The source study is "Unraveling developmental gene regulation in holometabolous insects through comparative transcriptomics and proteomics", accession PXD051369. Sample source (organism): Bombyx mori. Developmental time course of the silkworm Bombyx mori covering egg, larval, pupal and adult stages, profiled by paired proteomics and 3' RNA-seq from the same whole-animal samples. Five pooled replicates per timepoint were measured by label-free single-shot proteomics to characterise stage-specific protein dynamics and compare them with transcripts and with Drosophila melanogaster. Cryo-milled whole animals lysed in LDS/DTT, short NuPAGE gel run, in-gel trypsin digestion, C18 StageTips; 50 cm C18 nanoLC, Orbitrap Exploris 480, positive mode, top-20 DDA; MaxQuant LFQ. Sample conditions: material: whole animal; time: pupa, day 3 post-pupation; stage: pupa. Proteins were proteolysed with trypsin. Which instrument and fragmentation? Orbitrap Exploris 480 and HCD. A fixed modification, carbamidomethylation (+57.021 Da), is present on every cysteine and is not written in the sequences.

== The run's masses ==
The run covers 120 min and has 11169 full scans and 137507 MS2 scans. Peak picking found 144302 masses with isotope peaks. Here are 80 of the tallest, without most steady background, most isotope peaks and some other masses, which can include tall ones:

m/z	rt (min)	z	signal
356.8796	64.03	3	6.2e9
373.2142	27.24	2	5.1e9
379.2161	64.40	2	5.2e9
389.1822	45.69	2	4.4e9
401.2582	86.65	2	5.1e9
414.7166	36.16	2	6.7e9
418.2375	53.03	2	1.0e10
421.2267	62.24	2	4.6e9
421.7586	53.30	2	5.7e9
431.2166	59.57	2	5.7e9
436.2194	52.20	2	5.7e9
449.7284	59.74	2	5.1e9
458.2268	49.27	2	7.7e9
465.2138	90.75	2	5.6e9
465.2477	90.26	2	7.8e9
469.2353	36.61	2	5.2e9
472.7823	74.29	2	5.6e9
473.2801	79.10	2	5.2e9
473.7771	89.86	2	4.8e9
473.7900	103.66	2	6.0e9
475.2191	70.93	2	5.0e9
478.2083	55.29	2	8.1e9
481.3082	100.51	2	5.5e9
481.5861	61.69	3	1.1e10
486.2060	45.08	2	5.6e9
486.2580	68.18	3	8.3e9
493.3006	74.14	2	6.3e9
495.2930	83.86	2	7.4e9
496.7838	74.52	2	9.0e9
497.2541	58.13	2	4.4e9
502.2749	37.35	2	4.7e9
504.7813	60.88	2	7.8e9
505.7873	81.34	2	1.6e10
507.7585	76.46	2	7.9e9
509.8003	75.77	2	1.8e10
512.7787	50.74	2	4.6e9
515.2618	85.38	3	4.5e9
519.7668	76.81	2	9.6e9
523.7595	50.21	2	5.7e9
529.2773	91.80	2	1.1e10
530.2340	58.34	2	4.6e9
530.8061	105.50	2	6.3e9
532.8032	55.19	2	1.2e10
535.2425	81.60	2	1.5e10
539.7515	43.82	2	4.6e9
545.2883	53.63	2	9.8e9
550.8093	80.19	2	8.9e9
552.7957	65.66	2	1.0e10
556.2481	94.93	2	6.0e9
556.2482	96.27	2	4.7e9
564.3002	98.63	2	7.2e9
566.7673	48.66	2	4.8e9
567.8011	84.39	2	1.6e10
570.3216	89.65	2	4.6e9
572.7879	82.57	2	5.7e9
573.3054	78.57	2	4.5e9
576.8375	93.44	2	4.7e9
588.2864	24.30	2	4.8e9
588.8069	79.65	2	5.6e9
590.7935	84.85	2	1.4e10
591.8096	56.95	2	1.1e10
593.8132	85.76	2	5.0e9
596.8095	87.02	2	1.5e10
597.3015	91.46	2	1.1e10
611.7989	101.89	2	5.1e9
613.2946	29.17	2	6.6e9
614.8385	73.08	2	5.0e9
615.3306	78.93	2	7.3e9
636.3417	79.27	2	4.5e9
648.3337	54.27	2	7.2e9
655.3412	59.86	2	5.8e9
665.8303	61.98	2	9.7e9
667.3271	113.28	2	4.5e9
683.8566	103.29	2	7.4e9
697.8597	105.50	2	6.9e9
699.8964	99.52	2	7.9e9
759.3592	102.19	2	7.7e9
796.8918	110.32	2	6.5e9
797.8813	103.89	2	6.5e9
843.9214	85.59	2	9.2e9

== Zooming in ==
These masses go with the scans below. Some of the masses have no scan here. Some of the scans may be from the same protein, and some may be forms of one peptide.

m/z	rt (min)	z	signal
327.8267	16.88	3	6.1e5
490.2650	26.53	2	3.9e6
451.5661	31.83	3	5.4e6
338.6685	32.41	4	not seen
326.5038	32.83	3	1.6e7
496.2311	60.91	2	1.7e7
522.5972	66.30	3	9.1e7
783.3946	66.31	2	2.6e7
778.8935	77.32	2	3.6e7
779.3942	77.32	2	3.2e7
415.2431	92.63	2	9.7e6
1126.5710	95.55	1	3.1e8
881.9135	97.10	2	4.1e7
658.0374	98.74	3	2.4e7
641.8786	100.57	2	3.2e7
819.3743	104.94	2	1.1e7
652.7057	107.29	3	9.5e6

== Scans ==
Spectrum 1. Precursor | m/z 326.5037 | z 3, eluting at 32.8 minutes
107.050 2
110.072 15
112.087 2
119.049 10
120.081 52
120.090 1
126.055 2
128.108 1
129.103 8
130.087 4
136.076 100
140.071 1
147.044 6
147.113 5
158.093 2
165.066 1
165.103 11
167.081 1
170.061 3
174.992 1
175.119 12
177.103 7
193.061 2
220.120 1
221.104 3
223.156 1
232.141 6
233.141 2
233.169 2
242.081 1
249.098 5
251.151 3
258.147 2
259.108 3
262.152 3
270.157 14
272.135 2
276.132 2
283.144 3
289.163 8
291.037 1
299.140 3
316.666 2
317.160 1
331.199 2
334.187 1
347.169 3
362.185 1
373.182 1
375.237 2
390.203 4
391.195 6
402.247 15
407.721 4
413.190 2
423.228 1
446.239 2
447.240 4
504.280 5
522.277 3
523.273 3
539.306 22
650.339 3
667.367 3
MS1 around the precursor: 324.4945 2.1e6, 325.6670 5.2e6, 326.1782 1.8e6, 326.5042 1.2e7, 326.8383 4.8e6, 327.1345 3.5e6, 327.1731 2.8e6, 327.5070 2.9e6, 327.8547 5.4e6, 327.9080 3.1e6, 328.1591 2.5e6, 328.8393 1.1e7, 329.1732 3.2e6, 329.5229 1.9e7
Labelled peaks:
- y1 +R, 175.119
- y2 +N, 289.163
- y3 +L, 402.247
- y4 +H, 539.306
- y4 2+, 270.157
- y5 +Q, 667.367
- y5 2+, 334.187
- y6 2+ +F, 407.721
- y1-NH3, 158.093
- y2-NH3, 272.135
- y4-NH3, 522.277
- y5-NH3, 650.339
- a2, 283.144
- HL-CO internal, 223.156
- HL internal, 251.151
- H immonium, 110.072
- R-NH3 immonium, 112.087
- F immonium, 120.081
- Y immonium, 136.076
First choice: YFQHLNR 99%
Protein: SSD domain-containing protein (A0A8R2R8Q2)

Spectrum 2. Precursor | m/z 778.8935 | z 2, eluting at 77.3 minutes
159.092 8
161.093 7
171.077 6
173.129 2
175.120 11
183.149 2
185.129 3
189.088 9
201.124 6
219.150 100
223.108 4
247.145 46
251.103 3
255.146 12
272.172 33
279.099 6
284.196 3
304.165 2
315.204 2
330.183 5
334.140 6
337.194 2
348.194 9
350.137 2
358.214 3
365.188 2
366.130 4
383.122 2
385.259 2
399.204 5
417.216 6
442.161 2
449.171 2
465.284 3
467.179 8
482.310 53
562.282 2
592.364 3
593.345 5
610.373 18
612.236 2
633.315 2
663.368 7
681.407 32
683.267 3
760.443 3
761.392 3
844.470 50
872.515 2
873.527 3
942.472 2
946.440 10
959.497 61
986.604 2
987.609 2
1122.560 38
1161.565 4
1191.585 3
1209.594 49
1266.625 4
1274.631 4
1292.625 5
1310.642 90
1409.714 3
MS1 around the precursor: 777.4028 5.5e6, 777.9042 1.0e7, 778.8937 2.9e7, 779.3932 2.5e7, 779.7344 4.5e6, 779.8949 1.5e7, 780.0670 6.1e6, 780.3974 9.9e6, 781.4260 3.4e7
Labelled peaks:
- y1 +R, 175.120
- y2 +P, 272.172
- y3 +I, 385.259
- y4 +P, 482.310
- y5 +Q, 610.373
- y6 +A, 681.407
- y7 +Y, 844.470
- y8 +D, 959.497
- y9 +Y, 1122.560
- y10 +S, 1209.594
- y11 +T, 1310.642
- y12 +V, 1409.714
- b2 +FV, 247.145
- b3 +T, 348.194
- y2-NH3, 255.146
- y4-NH3, 465.284
- y5-NH3, 593.345
- y8-NH3, 942.472
- y10-H2O, 1191.585
- y11-H2O, 1292.625
- b3-H2O, 330.183
- b4-H2O, 417.216
- a2, 219.150
- TS-CO internal, 161.093
- TS-H2O internal, 171.077
- VT-CO internal, 173.129
- TS internal, 189.088
- VT internal, 201.124
- SY-CO internal, 223.108
- SY internal, 251.103
- YD internal, 279.099
- DYA internal, 350.137
- SYD internal, 366.130
- YDY internal, 442.161
- TSYD internal, 467.179
First choice: FVTSYDYAQPIPR 99%
Protein: a variant or close relative of Serine protease gd N-terminal domain-containing protein (A0A8R1WJ41)

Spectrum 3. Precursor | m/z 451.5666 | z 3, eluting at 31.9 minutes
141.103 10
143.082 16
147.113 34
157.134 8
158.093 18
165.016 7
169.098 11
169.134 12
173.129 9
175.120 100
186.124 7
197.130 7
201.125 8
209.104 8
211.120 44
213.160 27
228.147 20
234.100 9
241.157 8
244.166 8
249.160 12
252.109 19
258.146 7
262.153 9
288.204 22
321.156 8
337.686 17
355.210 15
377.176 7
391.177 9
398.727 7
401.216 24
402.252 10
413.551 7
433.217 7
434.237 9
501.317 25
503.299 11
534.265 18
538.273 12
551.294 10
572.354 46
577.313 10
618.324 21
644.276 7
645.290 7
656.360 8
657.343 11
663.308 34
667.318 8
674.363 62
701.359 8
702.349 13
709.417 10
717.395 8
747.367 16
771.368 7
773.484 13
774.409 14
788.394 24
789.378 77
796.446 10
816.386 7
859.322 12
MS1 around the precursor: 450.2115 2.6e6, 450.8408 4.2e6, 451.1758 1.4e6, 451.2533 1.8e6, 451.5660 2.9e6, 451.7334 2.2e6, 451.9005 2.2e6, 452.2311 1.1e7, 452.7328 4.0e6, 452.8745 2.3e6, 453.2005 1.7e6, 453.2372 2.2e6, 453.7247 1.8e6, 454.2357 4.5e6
Labelled peaks:
- y1 +R, 175.120
- y2 +L, 288.204
- y4 +VN, 501.317
- y5 +A, 572.354
- y6 +H, 709.417
- y6 2+, 355.210
- y7 +S, 796.446
- y7 2+, 398.727
- y10 2+ +AAY, 551.294
- y11 3+ +H, 413.551
- b3 +GGH, 252.109
- b7, 644.276
- b8 2+ +H, 391.177
- y1-NH3, 158.093
- b3-H2O, 234.100
First choice: GGHAAYSHAVNLR 99%
Protein: SSD domain-containing protein (A0A8R2R8Q2)

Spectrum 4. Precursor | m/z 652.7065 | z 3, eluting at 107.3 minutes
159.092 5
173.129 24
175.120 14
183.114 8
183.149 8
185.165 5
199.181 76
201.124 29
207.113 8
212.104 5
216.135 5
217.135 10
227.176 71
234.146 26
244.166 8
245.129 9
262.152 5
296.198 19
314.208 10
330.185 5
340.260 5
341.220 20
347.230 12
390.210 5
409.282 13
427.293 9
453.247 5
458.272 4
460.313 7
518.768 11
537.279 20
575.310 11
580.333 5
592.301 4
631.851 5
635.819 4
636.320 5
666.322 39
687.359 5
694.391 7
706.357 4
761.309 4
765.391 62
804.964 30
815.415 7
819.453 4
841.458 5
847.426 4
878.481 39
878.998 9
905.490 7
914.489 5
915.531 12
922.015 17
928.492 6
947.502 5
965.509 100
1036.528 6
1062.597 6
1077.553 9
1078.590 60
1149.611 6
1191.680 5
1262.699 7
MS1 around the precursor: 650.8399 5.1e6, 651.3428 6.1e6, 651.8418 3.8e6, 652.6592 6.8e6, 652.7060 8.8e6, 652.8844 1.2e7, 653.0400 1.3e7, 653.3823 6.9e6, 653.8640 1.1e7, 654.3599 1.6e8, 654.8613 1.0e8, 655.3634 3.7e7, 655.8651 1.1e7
Labelled peaks:
- y2 +SK, 234.146
- y3 +I, 347.230
- y4 +L, 460.313
- y8, 915.531
- y8 2+, 458.272
- y14 2+, 804.964
- y16 2+ +SF, 922.015
- b2 +IS, 201.124
- b8, 928.492
- y2-H2O, 216.135
- b2-H2O, 183.114
- b3-H2O, 330.185
- a2, 173.129
- LIS-H2O internal, 296.198
- LIS internal, 314.208
- LLI internal, 340.260
- LLIS internal, 427.293
- PTRPEL internal, 694.391
First choice: ISFPTRPELPNMLLISK 99%
Protein: Serine protease gd N-terminal domain-containing protein (A0A8R1WJ41)

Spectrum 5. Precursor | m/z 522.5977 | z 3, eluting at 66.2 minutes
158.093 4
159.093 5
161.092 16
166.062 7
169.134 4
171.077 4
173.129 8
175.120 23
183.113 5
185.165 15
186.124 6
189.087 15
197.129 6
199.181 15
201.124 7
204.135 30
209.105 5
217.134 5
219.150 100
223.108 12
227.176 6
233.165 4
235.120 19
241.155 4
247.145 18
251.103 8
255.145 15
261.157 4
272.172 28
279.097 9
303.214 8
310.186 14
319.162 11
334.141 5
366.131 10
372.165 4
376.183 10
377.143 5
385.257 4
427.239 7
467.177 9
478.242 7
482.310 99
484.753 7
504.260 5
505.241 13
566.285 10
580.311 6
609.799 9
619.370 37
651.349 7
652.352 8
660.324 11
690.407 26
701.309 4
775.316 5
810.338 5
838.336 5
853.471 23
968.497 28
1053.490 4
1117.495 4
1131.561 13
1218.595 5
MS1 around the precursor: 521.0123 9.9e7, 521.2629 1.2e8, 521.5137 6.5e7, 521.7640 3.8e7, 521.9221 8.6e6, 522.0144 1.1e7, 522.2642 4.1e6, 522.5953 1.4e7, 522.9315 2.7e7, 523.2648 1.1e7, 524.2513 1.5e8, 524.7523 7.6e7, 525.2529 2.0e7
Labelled peaks:
- y1 +R, 175.120
- y2 +P, 272.172
- y3 +I, 385.257
- y4 +P, 482.310
- y5 +H, 619.370
- y5 2+, 310.186
- y6 +A, 690.407
- y7 +Y, 853.471
- y7 2+, 427.239
- y8 +D, 968.497
- y8 2+, 484.753
- y9 +Y, 1131.561
- y9 2+, 566.285
- y10 +S, 1218.595
- y10 2+, 609.799
- y11 2+ +T, 660.324
- b2 +FV, 247.145
- y1-NH3, 158.093
- y2-NH3, 255.145
- a2, 219.150
- TS-CO internal, 161.092
- TS-H2O internal, 171.077
- VT-CO internal, 173.129
- VT-H2O internal, 183.113
- TS internal, 189.087
- VT internal, 201.124
- AH internal, 209.105
- SY-CO internal, 223.108
- HP internal, 235.120
- SY internal, 251.103
- YD internal, 279.097
- SYD internal, 366.131
- YAH internal, 372.165
- TSYD internal, 467.177
First choice: FVTSYDYAHPIPR 99%
Protein: Serine protease gd N-terminal domain-containing protein (A0A8R1WJ41)

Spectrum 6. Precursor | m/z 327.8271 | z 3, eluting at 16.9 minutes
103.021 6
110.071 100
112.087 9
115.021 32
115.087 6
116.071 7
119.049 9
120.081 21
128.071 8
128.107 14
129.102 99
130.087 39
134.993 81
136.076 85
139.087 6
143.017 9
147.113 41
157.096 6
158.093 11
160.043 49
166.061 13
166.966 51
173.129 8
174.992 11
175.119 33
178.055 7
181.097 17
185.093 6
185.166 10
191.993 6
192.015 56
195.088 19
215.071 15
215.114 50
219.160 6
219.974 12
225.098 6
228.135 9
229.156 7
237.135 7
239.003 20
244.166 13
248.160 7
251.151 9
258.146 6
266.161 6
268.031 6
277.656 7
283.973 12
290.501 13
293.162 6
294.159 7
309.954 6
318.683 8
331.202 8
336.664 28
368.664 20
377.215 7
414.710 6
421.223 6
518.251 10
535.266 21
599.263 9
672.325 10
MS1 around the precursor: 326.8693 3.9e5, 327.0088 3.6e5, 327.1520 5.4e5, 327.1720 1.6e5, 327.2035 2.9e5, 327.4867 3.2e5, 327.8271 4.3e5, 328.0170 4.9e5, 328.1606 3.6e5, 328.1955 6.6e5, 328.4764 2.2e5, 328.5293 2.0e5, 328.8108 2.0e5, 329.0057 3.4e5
Labelled peaks: -
First choice: no peptide assigned

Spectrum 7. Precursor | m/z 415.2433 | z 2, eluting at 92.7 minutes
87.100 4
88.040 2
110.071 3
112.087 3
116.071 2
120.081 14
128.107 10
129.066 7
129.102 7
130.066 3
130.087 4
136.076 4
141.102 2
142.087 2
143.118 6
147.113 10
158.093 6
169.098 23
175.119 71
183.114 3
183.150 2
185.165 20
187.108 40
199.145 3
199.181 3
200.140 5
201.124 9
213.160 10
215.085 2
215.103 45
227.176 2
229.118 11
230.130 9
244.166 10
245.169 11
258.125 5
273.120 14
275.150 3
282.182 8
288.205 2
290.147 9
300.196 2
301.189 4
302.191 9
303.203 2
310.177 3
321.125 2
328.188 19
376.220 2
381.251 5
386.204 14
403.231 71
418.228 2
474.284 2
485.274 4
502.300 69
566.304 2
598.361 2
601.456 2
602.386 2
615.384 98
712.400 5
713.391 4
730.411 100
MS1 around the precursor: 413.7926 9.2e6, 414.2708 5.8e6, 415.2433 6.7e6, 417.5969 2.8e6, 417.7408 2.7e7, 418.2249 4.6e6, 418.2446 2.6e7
Labelled peaks: -
First choice: unassigned

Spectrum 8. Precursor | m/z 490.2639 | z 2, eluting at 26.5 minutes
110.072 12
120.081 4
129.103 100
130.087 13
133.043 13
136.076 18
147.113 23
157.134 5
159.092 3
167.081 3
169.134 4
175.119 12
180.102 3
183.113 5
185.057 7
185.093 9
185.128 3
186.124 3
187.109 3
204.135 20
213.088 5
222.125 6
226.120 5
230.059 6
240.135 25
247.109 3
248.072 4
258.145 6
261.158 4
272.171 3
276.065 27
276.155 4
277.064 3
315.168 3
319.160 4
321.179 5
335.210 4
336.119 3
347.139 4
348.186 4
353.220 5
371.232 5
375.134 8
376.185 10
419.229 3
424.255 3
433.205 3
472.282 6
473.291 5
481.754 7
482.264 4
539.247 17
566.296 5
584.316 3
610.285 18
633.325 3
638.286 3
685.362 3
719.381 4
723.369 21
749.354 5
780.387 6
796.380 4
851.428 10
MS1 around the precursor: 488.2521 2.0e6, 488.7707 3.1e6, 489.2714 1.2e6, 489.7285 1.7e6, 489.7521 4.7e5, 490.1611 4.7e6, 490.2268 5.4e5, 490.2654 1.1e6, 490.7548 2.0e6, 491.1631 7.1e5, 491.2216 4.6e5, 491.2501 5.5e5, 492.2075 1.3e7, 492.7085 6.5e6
Labelled peaks:
- y1 +K, 147.113
- y2 +N, 261.158
- y3 +S, 348.186
- y4 +A, 419.229
- y5 +F, 566.296
- y7 +DV, 780.387
- y8 +A, 851.428
- b3 +KAD, 315.168
- b7, 719.381
- y1-H2O, 129.103
- y1-NH3, 130.087
- b2-NH3, 183.113
- p-NH3 2+, 481.754
- F immonium, 120.081
First choice: KADVFASNK 99%
Protein: Serine protease gd N-terminal domain-containing protein (A0A8R1WJ41)

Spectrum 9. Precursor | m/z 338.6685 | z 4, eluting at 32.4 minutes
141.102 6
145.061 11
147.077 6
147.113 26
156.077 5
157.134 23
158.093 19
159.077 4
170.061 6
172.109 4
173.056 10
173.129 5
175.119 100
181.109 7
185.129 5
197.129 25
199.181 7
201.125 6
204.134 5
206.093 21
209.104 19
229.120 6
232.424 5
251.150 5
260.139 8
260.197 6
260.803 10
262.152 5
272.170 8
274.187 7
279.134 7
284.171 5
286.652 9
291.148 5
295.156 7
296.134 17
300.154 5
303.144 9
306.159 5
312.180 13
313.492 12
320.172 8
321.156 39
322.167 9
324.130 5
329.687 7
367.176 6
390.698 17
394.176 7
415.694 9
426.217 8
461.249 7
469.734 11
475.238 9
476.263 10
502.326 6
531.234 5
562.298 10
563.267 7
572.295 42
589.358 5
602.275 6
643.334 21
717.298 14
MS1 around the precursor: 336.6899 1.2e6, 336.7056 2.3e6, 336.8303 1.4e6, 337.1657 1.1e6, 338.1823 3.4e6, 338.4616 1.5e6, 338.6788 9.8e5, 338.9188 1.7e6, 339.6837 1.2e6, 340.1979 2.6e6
Labelled peaks:
- y1 +R, 175.119
- y2 +H, 312.180
- y3 +Y, 475.238
- y4 +P, 572.295
- y4 2+, 286.652
- y5 +A, 643.334
- y5 2+, 322.167
- y6 2+ +H, 390.698
- y6 3+, 260.803
- y7 2+ +A, 426.217
- y8 2+ +S, 469.734
- y8 3+, 313.492
- b2 +GD, 173.056
- y1-NH3, 158.093
- y2-NH3, 295.156
- a2, 145.061
- SA internal, 159.077
- LS-CO internal, 173.129
- AH-CO internal, 181.109
- LS internal, 201.125
- AH internal, 209.104
- SAH internal, 296.134
- HAP internal, 306.159
- SAHA internal, 367.176
First choice: GDQLSAHAPYHR 99%
Protein: SSD domain-containing protein (A0A8R2R8Q2)
Apparently also in the isolation window: LALDAHSCK (3+), giving y1 147.113, b2 185.129, y3 394.176, y4 531.234, y5 602.275, y6 717.298

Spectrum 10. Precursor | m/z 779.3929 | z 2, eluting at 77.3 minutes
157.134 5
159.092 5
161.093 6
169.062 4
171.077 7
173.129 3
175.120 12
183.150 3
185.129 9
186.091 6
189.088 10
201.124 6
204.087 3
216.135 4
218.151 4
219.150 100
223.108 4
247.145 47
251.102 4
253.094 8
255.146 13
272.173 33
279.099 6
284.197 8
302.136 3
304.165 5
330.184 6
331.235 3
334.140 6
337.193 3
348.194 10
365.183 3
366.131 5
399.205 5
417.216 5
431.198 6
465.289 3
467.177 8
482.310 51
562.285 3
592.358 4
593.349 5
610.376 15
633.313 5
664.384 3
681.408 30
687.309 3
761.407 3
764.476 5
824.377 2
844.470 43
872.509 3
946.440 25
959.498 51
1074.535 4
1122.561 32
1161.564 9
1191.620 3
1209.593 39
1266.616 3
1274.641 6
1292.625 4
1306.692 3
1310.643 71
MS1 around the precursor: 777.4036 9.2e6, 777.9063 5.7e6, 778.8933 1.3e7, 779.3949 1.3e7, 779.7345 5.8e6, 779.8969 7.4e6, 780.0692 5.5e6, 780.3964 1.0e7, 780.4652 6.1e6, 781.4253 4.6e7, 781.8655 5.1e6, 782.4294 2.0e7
Labelled peaks:
- y1 +R, 175.120
- y2 +P, 272.173
- y4 +PI, 482.310
- y6 +AQ, 681.408
- y7 +Y, 844.470
- y8 +D, 959.498
- y9 +Y, 1122.561
- y10 +S, 1209.593
- y11 +T, 1310.643
- b2 +FV, 247.145
- b3 +T, 348.194
- y2-NH3, 255.146
- y4-NH3, 465.289
- y5-NH3, 593.349
- y6-NH3, 664.384
- y11-H2O, 1292.625
- b3-H2O, 330.184
- b4-H2O, 417.216
- a2, 219.150
- TS-CO internal, 161.093
- TS-H2O internal, 171.077
- VT-CO internal, 173.129
- TS internal, 189.088
- VT internal, 201.124
- SY-CO internal, 223.108
- SY internal, 251.102
- YD internal, 279.099
- SYD internal, 366.131
- TSYD internal, 467.177
First choice: FVTSYDYAQPIPR isolated at M+1 99%
Protein: a variant or close relative of Serine protease gd N-terminal domain-containing protein (A0A8R1WJ41)

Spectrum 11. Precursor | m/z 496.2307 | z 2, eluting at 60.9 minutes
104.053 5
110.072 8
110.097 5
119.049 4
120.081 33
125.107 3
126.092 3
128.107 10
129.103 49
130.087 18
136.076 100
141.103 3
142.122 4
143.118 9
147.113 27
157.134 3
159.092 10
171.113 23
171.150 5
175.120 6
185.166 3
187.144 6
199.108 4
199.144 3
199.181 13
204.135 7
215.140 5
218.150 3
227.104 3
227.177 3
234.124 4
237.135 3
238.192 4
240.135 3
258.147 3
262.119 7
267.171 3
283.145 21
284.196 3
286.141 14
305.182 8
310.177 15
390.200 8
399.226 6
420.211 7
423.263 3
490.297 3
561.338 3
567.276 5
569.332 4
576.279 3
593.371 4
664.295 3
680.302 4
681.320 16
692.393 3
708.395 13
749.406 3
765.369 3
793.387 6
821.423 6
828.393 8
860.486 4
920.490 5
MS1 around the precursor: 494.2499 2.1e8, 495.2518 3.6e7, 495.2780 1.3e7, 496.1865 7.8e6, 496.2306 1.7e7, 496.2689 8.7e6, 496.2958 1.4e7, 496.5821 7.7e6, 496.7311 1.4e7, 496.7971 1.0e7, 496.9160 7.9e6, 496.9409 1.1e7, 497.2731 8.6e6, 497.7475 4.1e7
Labelled peaks:
- y1 +K, 147.113
- y2 +A, 218.150
- y3 +S, 305.182
- y4 +D, 420.211
- y5 +F, 567.276
- y6 +N, 681.320
- y7 +F, 828.393
- y1-H2O, 129.103
- y1-NH3, 130.087
- y6-NH3, 664.295
- a2, 283.145
- FN-CO internal, 234.124
- FN internal, 262.119
- F immonium, 120.081
- Y immonium, 136.076
First choice: YFNFDSAK 99%
Protein: Serine protease gd N-terminal domain-containing protein (A0A8R1WJ41)
Apparently also in the isolation window: LTPEKVEMATLTR (3+), giving y1 175.120, b2 215.140, y4 490.297, y5 561.338, b5 569.332, y7 821.423, y8 920.490

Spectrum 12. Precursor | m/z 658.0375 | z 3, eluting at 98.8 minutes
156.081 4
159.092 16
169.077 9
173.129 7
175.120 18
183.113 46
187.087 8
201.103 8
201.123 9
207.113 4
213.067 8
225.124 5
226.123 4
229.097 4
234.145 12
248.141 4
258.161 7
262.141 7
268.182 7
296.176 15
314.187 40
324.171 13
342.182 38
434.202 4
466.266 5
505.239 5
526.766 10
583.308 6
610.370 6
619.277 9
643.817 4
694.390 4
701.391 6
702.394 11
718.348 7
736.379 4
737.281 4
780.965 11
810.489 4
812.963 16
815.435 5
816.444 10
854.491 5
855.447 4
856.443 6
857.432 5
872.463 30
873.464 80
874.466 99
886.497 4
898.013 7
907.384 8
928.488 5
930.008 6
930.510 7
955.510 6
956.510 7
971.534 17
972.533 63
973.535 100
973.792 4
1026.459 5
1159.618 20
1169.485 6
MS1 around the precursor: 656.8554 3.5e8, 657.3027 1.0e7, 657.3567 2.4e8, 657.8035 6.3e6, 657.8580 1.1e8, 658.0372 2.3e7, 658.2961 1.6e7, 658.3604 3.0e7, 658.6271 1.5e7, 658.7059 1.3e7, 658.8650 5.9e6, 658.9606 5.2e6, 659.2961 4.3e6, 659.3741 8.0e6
Compared with scan 4, this peptide measures about 15.99 Da heavier. Recurring here: scan 4's b2, b8 and y2. Moved by the same mass, divided by the ion's charge: that scan's y8 2+ to 466.266, y14 2+ to 812.963, y16 2+ to 930.008.
Labelled peaks:
- y2 +SK, 234.145
- y8 2+, 466.266
- y14 2+, 812.963
- y15 2+ +F, 886.497
- y16 2+ +S, 930.008
- b2 +IS, 201.123
- b6, 702.394
- b8 +PE, 928.488
- y15-CH4SO 2+, 854.491
- y16-CH4SO 2+, 898.013
- b2-H2O, 183.113
- a2, 173.129
- y16 2+ isotope, 930.510
First choice: ISFPTRPELPNM[Oxidation]LLISK 90%
Protein: Serine protease gd N-terminal domain-containing protein (A0A8R1WJ41)

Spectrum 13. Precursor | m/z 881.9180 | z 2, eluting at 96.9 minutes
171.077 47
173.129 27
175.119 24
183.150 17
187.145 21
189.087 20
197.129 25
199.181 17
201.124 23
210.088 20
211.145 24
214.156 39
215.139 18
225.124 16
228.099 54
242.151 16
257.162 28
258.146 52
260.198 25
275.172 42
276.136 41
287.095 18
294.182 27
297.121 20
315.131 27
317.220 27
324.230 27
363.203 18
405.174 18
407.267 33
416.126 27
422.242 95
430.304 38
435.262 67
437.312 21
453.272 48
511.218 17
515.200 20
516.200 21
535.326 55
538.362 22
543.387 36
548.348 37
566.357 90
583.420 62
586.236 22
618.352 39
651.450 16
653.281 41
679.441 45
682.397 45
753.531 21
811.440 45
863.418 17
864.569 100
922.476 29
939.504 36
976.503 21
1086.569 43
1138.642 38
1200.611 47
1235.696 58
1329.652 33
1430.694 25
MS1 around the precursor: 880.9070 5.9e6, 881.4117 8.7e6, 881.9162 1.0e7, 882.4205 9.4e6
Labelled peaks:
- y2 +QK, 275.172
- y3 +F, 422.242
- y4 +L, 535.326
- y5 +F, 682.397
- y6 +E, 811.440
- y7 +Q, 939.504
- y8 +F, 1086.569
- y9 +N, 1200.611
- y10 +E, 1329.652
- y11 +T, 1430.694
- y2-H2O, 257.162
- y2-NH3, 258.146
- y7-NH3, 922.476
- b3-H2O, 228.099
- b4-H2O, 315.131
First choice: GSTSTENFQEFLFQK 99%
Protein: Serine protease gd N-terminal domain-containing protein (A0A8R1WJ41)

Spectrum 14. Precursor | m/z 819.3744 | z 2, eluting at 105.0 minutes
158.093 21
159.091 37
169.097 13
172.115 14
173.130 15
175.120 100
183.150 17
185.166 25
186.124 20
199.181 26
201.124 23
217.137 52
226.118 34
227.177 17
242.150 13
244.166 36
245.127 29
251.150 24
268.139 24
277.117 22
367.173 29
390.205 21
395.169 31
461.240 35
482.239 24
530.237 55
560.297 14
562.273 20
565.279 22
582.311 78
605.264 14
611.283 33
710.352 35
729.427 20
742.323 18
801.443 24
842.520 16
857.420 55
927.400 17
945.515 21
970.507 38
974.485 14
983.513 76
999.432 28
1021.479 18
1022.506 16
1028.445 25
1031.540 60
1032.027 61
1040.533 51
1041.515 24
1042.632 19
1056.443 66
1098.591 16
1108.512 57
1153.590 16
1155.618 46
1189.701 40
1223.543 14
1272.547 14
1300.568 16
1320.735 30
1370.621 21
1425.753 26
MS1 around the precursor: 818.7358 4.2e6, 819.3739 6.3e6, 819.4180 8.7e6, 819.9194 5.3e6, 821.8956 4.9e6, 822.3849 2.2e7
Labelled peaks:
- y1 +R, 175.120
- y4 +PFY, 582.311
- y7 +YFE, 1021.479
- y8 +S, 1108.512
- y9 +D, 1223.543
- y10 +F, 1370.621
- b2 +[Gln->pyro-Glu]-QR, 268.139
- b4 +FD, 530.237
- b7 +SYF, 927.400
- b8 +E, 1056.443
- b10 +PF, 1300.568
- y1-NH3, 158.093
- y4-NH3, 565.279
- a8, 1028.445
First choice: [Gln->pyro-Glu]-QRFDSYFEPFYR 99%
Protein: SSD domain-containing protein (A0A8R2R8Q2)

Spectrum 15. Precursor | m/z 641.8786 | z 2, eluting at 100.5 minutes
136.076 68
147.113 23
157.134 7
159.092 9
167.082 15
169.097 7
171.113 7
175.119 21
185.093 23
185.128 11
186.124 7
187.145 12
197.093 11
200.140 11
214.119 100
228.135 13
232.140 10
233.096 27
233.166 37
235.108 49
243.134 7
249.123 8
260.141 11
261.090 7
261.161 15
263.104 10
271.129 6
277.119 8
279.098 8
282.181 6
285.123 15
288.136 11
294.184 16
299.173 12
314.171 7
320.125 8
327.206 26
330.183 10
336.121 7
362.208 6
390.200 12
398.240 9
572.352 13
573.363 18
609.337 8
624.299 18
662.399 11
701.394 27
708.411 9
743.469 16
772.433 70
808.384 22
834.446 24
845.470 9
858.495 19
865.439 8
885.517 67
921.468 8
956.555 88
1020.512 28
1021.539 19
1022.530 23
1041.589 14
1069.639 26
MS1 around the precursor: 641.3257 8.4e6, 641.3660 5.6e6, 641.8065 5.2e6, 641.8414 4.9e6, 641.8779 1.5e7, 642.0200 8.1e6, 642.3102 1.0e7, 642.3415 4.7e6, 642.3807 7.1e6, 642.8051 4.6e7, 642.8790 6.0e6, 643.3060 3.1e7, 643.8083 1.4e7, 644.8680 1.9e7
Labelled peaks:
- y1 +R, 175.119
- y2 +G, 232.140
- y5 +NLL, 572.352
- y6 +E, 701.394
- y7 +A, 772.433
- y8 +L, 885.517
- y9 +A, 956.555
- y10 +I, 1069.639
- b2 +VN, 214.119
- b3 +I, 327.206
- b4 +A, 398.240
- b2-NH3, 197.093
- a2, 186.124
- NIA internal, 299.173
- LAE internal, 314.171
First choice: VNIALAENLLGR 99%
Protein: SSD domain-containing protein (A0A8R2R8Q2)

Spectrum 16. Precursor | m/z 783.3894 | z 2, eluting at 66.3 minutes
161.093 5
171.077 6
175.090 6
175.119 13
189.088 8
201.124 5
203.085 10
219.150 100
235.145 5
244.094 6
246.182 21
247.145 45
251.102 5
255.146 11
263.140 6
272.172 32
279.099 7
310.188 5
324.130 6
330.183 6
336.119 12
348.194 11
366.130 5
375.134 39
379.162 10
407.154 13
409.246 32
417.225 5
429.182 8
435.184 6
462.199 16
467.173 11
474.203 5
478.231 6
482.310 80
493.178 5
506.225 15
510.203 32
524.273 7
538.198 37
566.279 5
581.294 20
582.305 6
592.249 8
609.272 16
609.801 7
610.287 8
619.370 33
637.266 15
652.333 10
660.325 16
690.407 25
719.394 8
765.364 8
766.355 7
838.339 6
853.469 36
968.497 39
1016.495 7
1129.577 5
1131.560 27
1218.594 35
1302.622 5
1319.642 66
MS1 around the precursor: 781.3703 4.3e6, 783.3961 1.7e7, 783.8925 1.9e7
Same neutral mass as scan 5, at another charge and at about the same time. Recurring here: scan 5's y6, y7, y8, y9, y9 2+, y10, y10 2+ and y11 2+.
Labelled peaks:
- y1 +R, 175.119
- y2 +P, 272.172
- y4 +PI, 482.310
- y5 +H, 619.370
- y6 +A, 690.407
- y7 +Y, 853.469
- y8 +D, 968.497
- y9 +Y, 1131.560
- y9 2+, 566.279
- y10 +S, 1218.594
- y10 2+, 609.801
- y11 +T, 1319.642
- y11 2+, 660.325
- b2 +FV, 247.145
- b3 +T, 348.194
- y2-NH3, 255.146
- y11-NH3, 1302.622
- b3-H2O, 330.183
- a2, 219.150
- TS-CO internal, 161.093
- TS-H2O internal, 171.077
- TS internal, 189.088
- VT internal, 201.124
- SY internal, 251.102
- YD internal, 279.099
- SYD internal, 366.130
First choice: FVTSYDYAHPIPR 99%
Protein: Serine protease gd N-terminal domain-containing protein (A0A8R1WJ41)

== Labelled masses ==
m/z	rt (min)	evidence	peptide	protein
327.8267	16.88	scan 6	unknown	-
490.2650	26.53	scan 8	KADVFASNK	Serine protease gd N-terminal domain-containing protein (A0A8R1WJ41)
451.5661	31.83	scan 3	GGHAAYSHAVNLR	SSD domain-containing protein (A0A8R2R8Q2)
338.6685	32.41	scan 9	GDQLSAHAPYHR	SSD domain-containing protein (A0A8R2R8Q2)
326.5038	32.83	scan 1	YFQHLNR	SSD domain-containing protein (A0A8R2R8Q2)
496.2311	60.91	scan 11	YFNFDSAK	Serine protease gd N-terminal domain-containing protein (A0A8R1WJ41)
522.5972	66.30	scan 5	FVTSYDYAHPIPR	Serine protease gd N-terminal domain-containing protein (A0A8R1WJ41)
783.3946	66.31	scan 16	FVTSYDYAHPIPR	Serine protease gd N-terminal domain-containing protein (A0A8R1WJ41)
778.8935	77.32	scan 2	FVTSYDYAQPIPR	a variant or close relative of Serine protease gd N-terminal domain-containing protein (A0A8R1WJ41)
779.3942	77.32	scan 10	FVTSYDYAQPIPR isolated at M+1	a variant or close relative of Serine protease gd N-terminal domain-containing protein (A0A8R1WJ41)
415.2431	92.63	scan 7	unknown	-
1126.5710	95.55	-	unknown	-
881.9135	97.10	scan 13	GSTSTENFQEFLFQK	Serine protease gd N-terminal domain-containing protein (A0A8R1WJ41)
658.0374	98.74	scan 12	ISFPTRPELPNM[Oxidation]LLISK	Serine protease gd N-terminal domain-containing protein (A0A8R1WJ41)
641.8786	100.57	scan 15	VNIALAENLLGR	SSD domain-containing protein (A0A8R2R8Q2)
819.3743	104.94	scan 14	[Gln->pyro-Glu]-QRFDSYFEPFYR	SSD domain-containing protein (A0A8R2R8Q2)
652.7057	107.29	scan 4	ISFPTRPELPNMLLISK	Serine protease gd N-terminal domain-containing protein (A0A8R1WJ41)

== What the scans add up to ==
- Scans 1, 3, 9, 14 and 15: 5 peptides of SSD domain-containing protein (A0A8R2R8Q2). These scans cover residues 94-105, 427-438, 568-579, 899-905 and 1042-1054 of its 1334 residues.
- Scans 2, 4, 5, 8, 10, 11, 12, 13 and 16: 6 peptides of Serine protease gd N-terminal domain-containing protein (A0A8R1WJ41) or of its close relatives.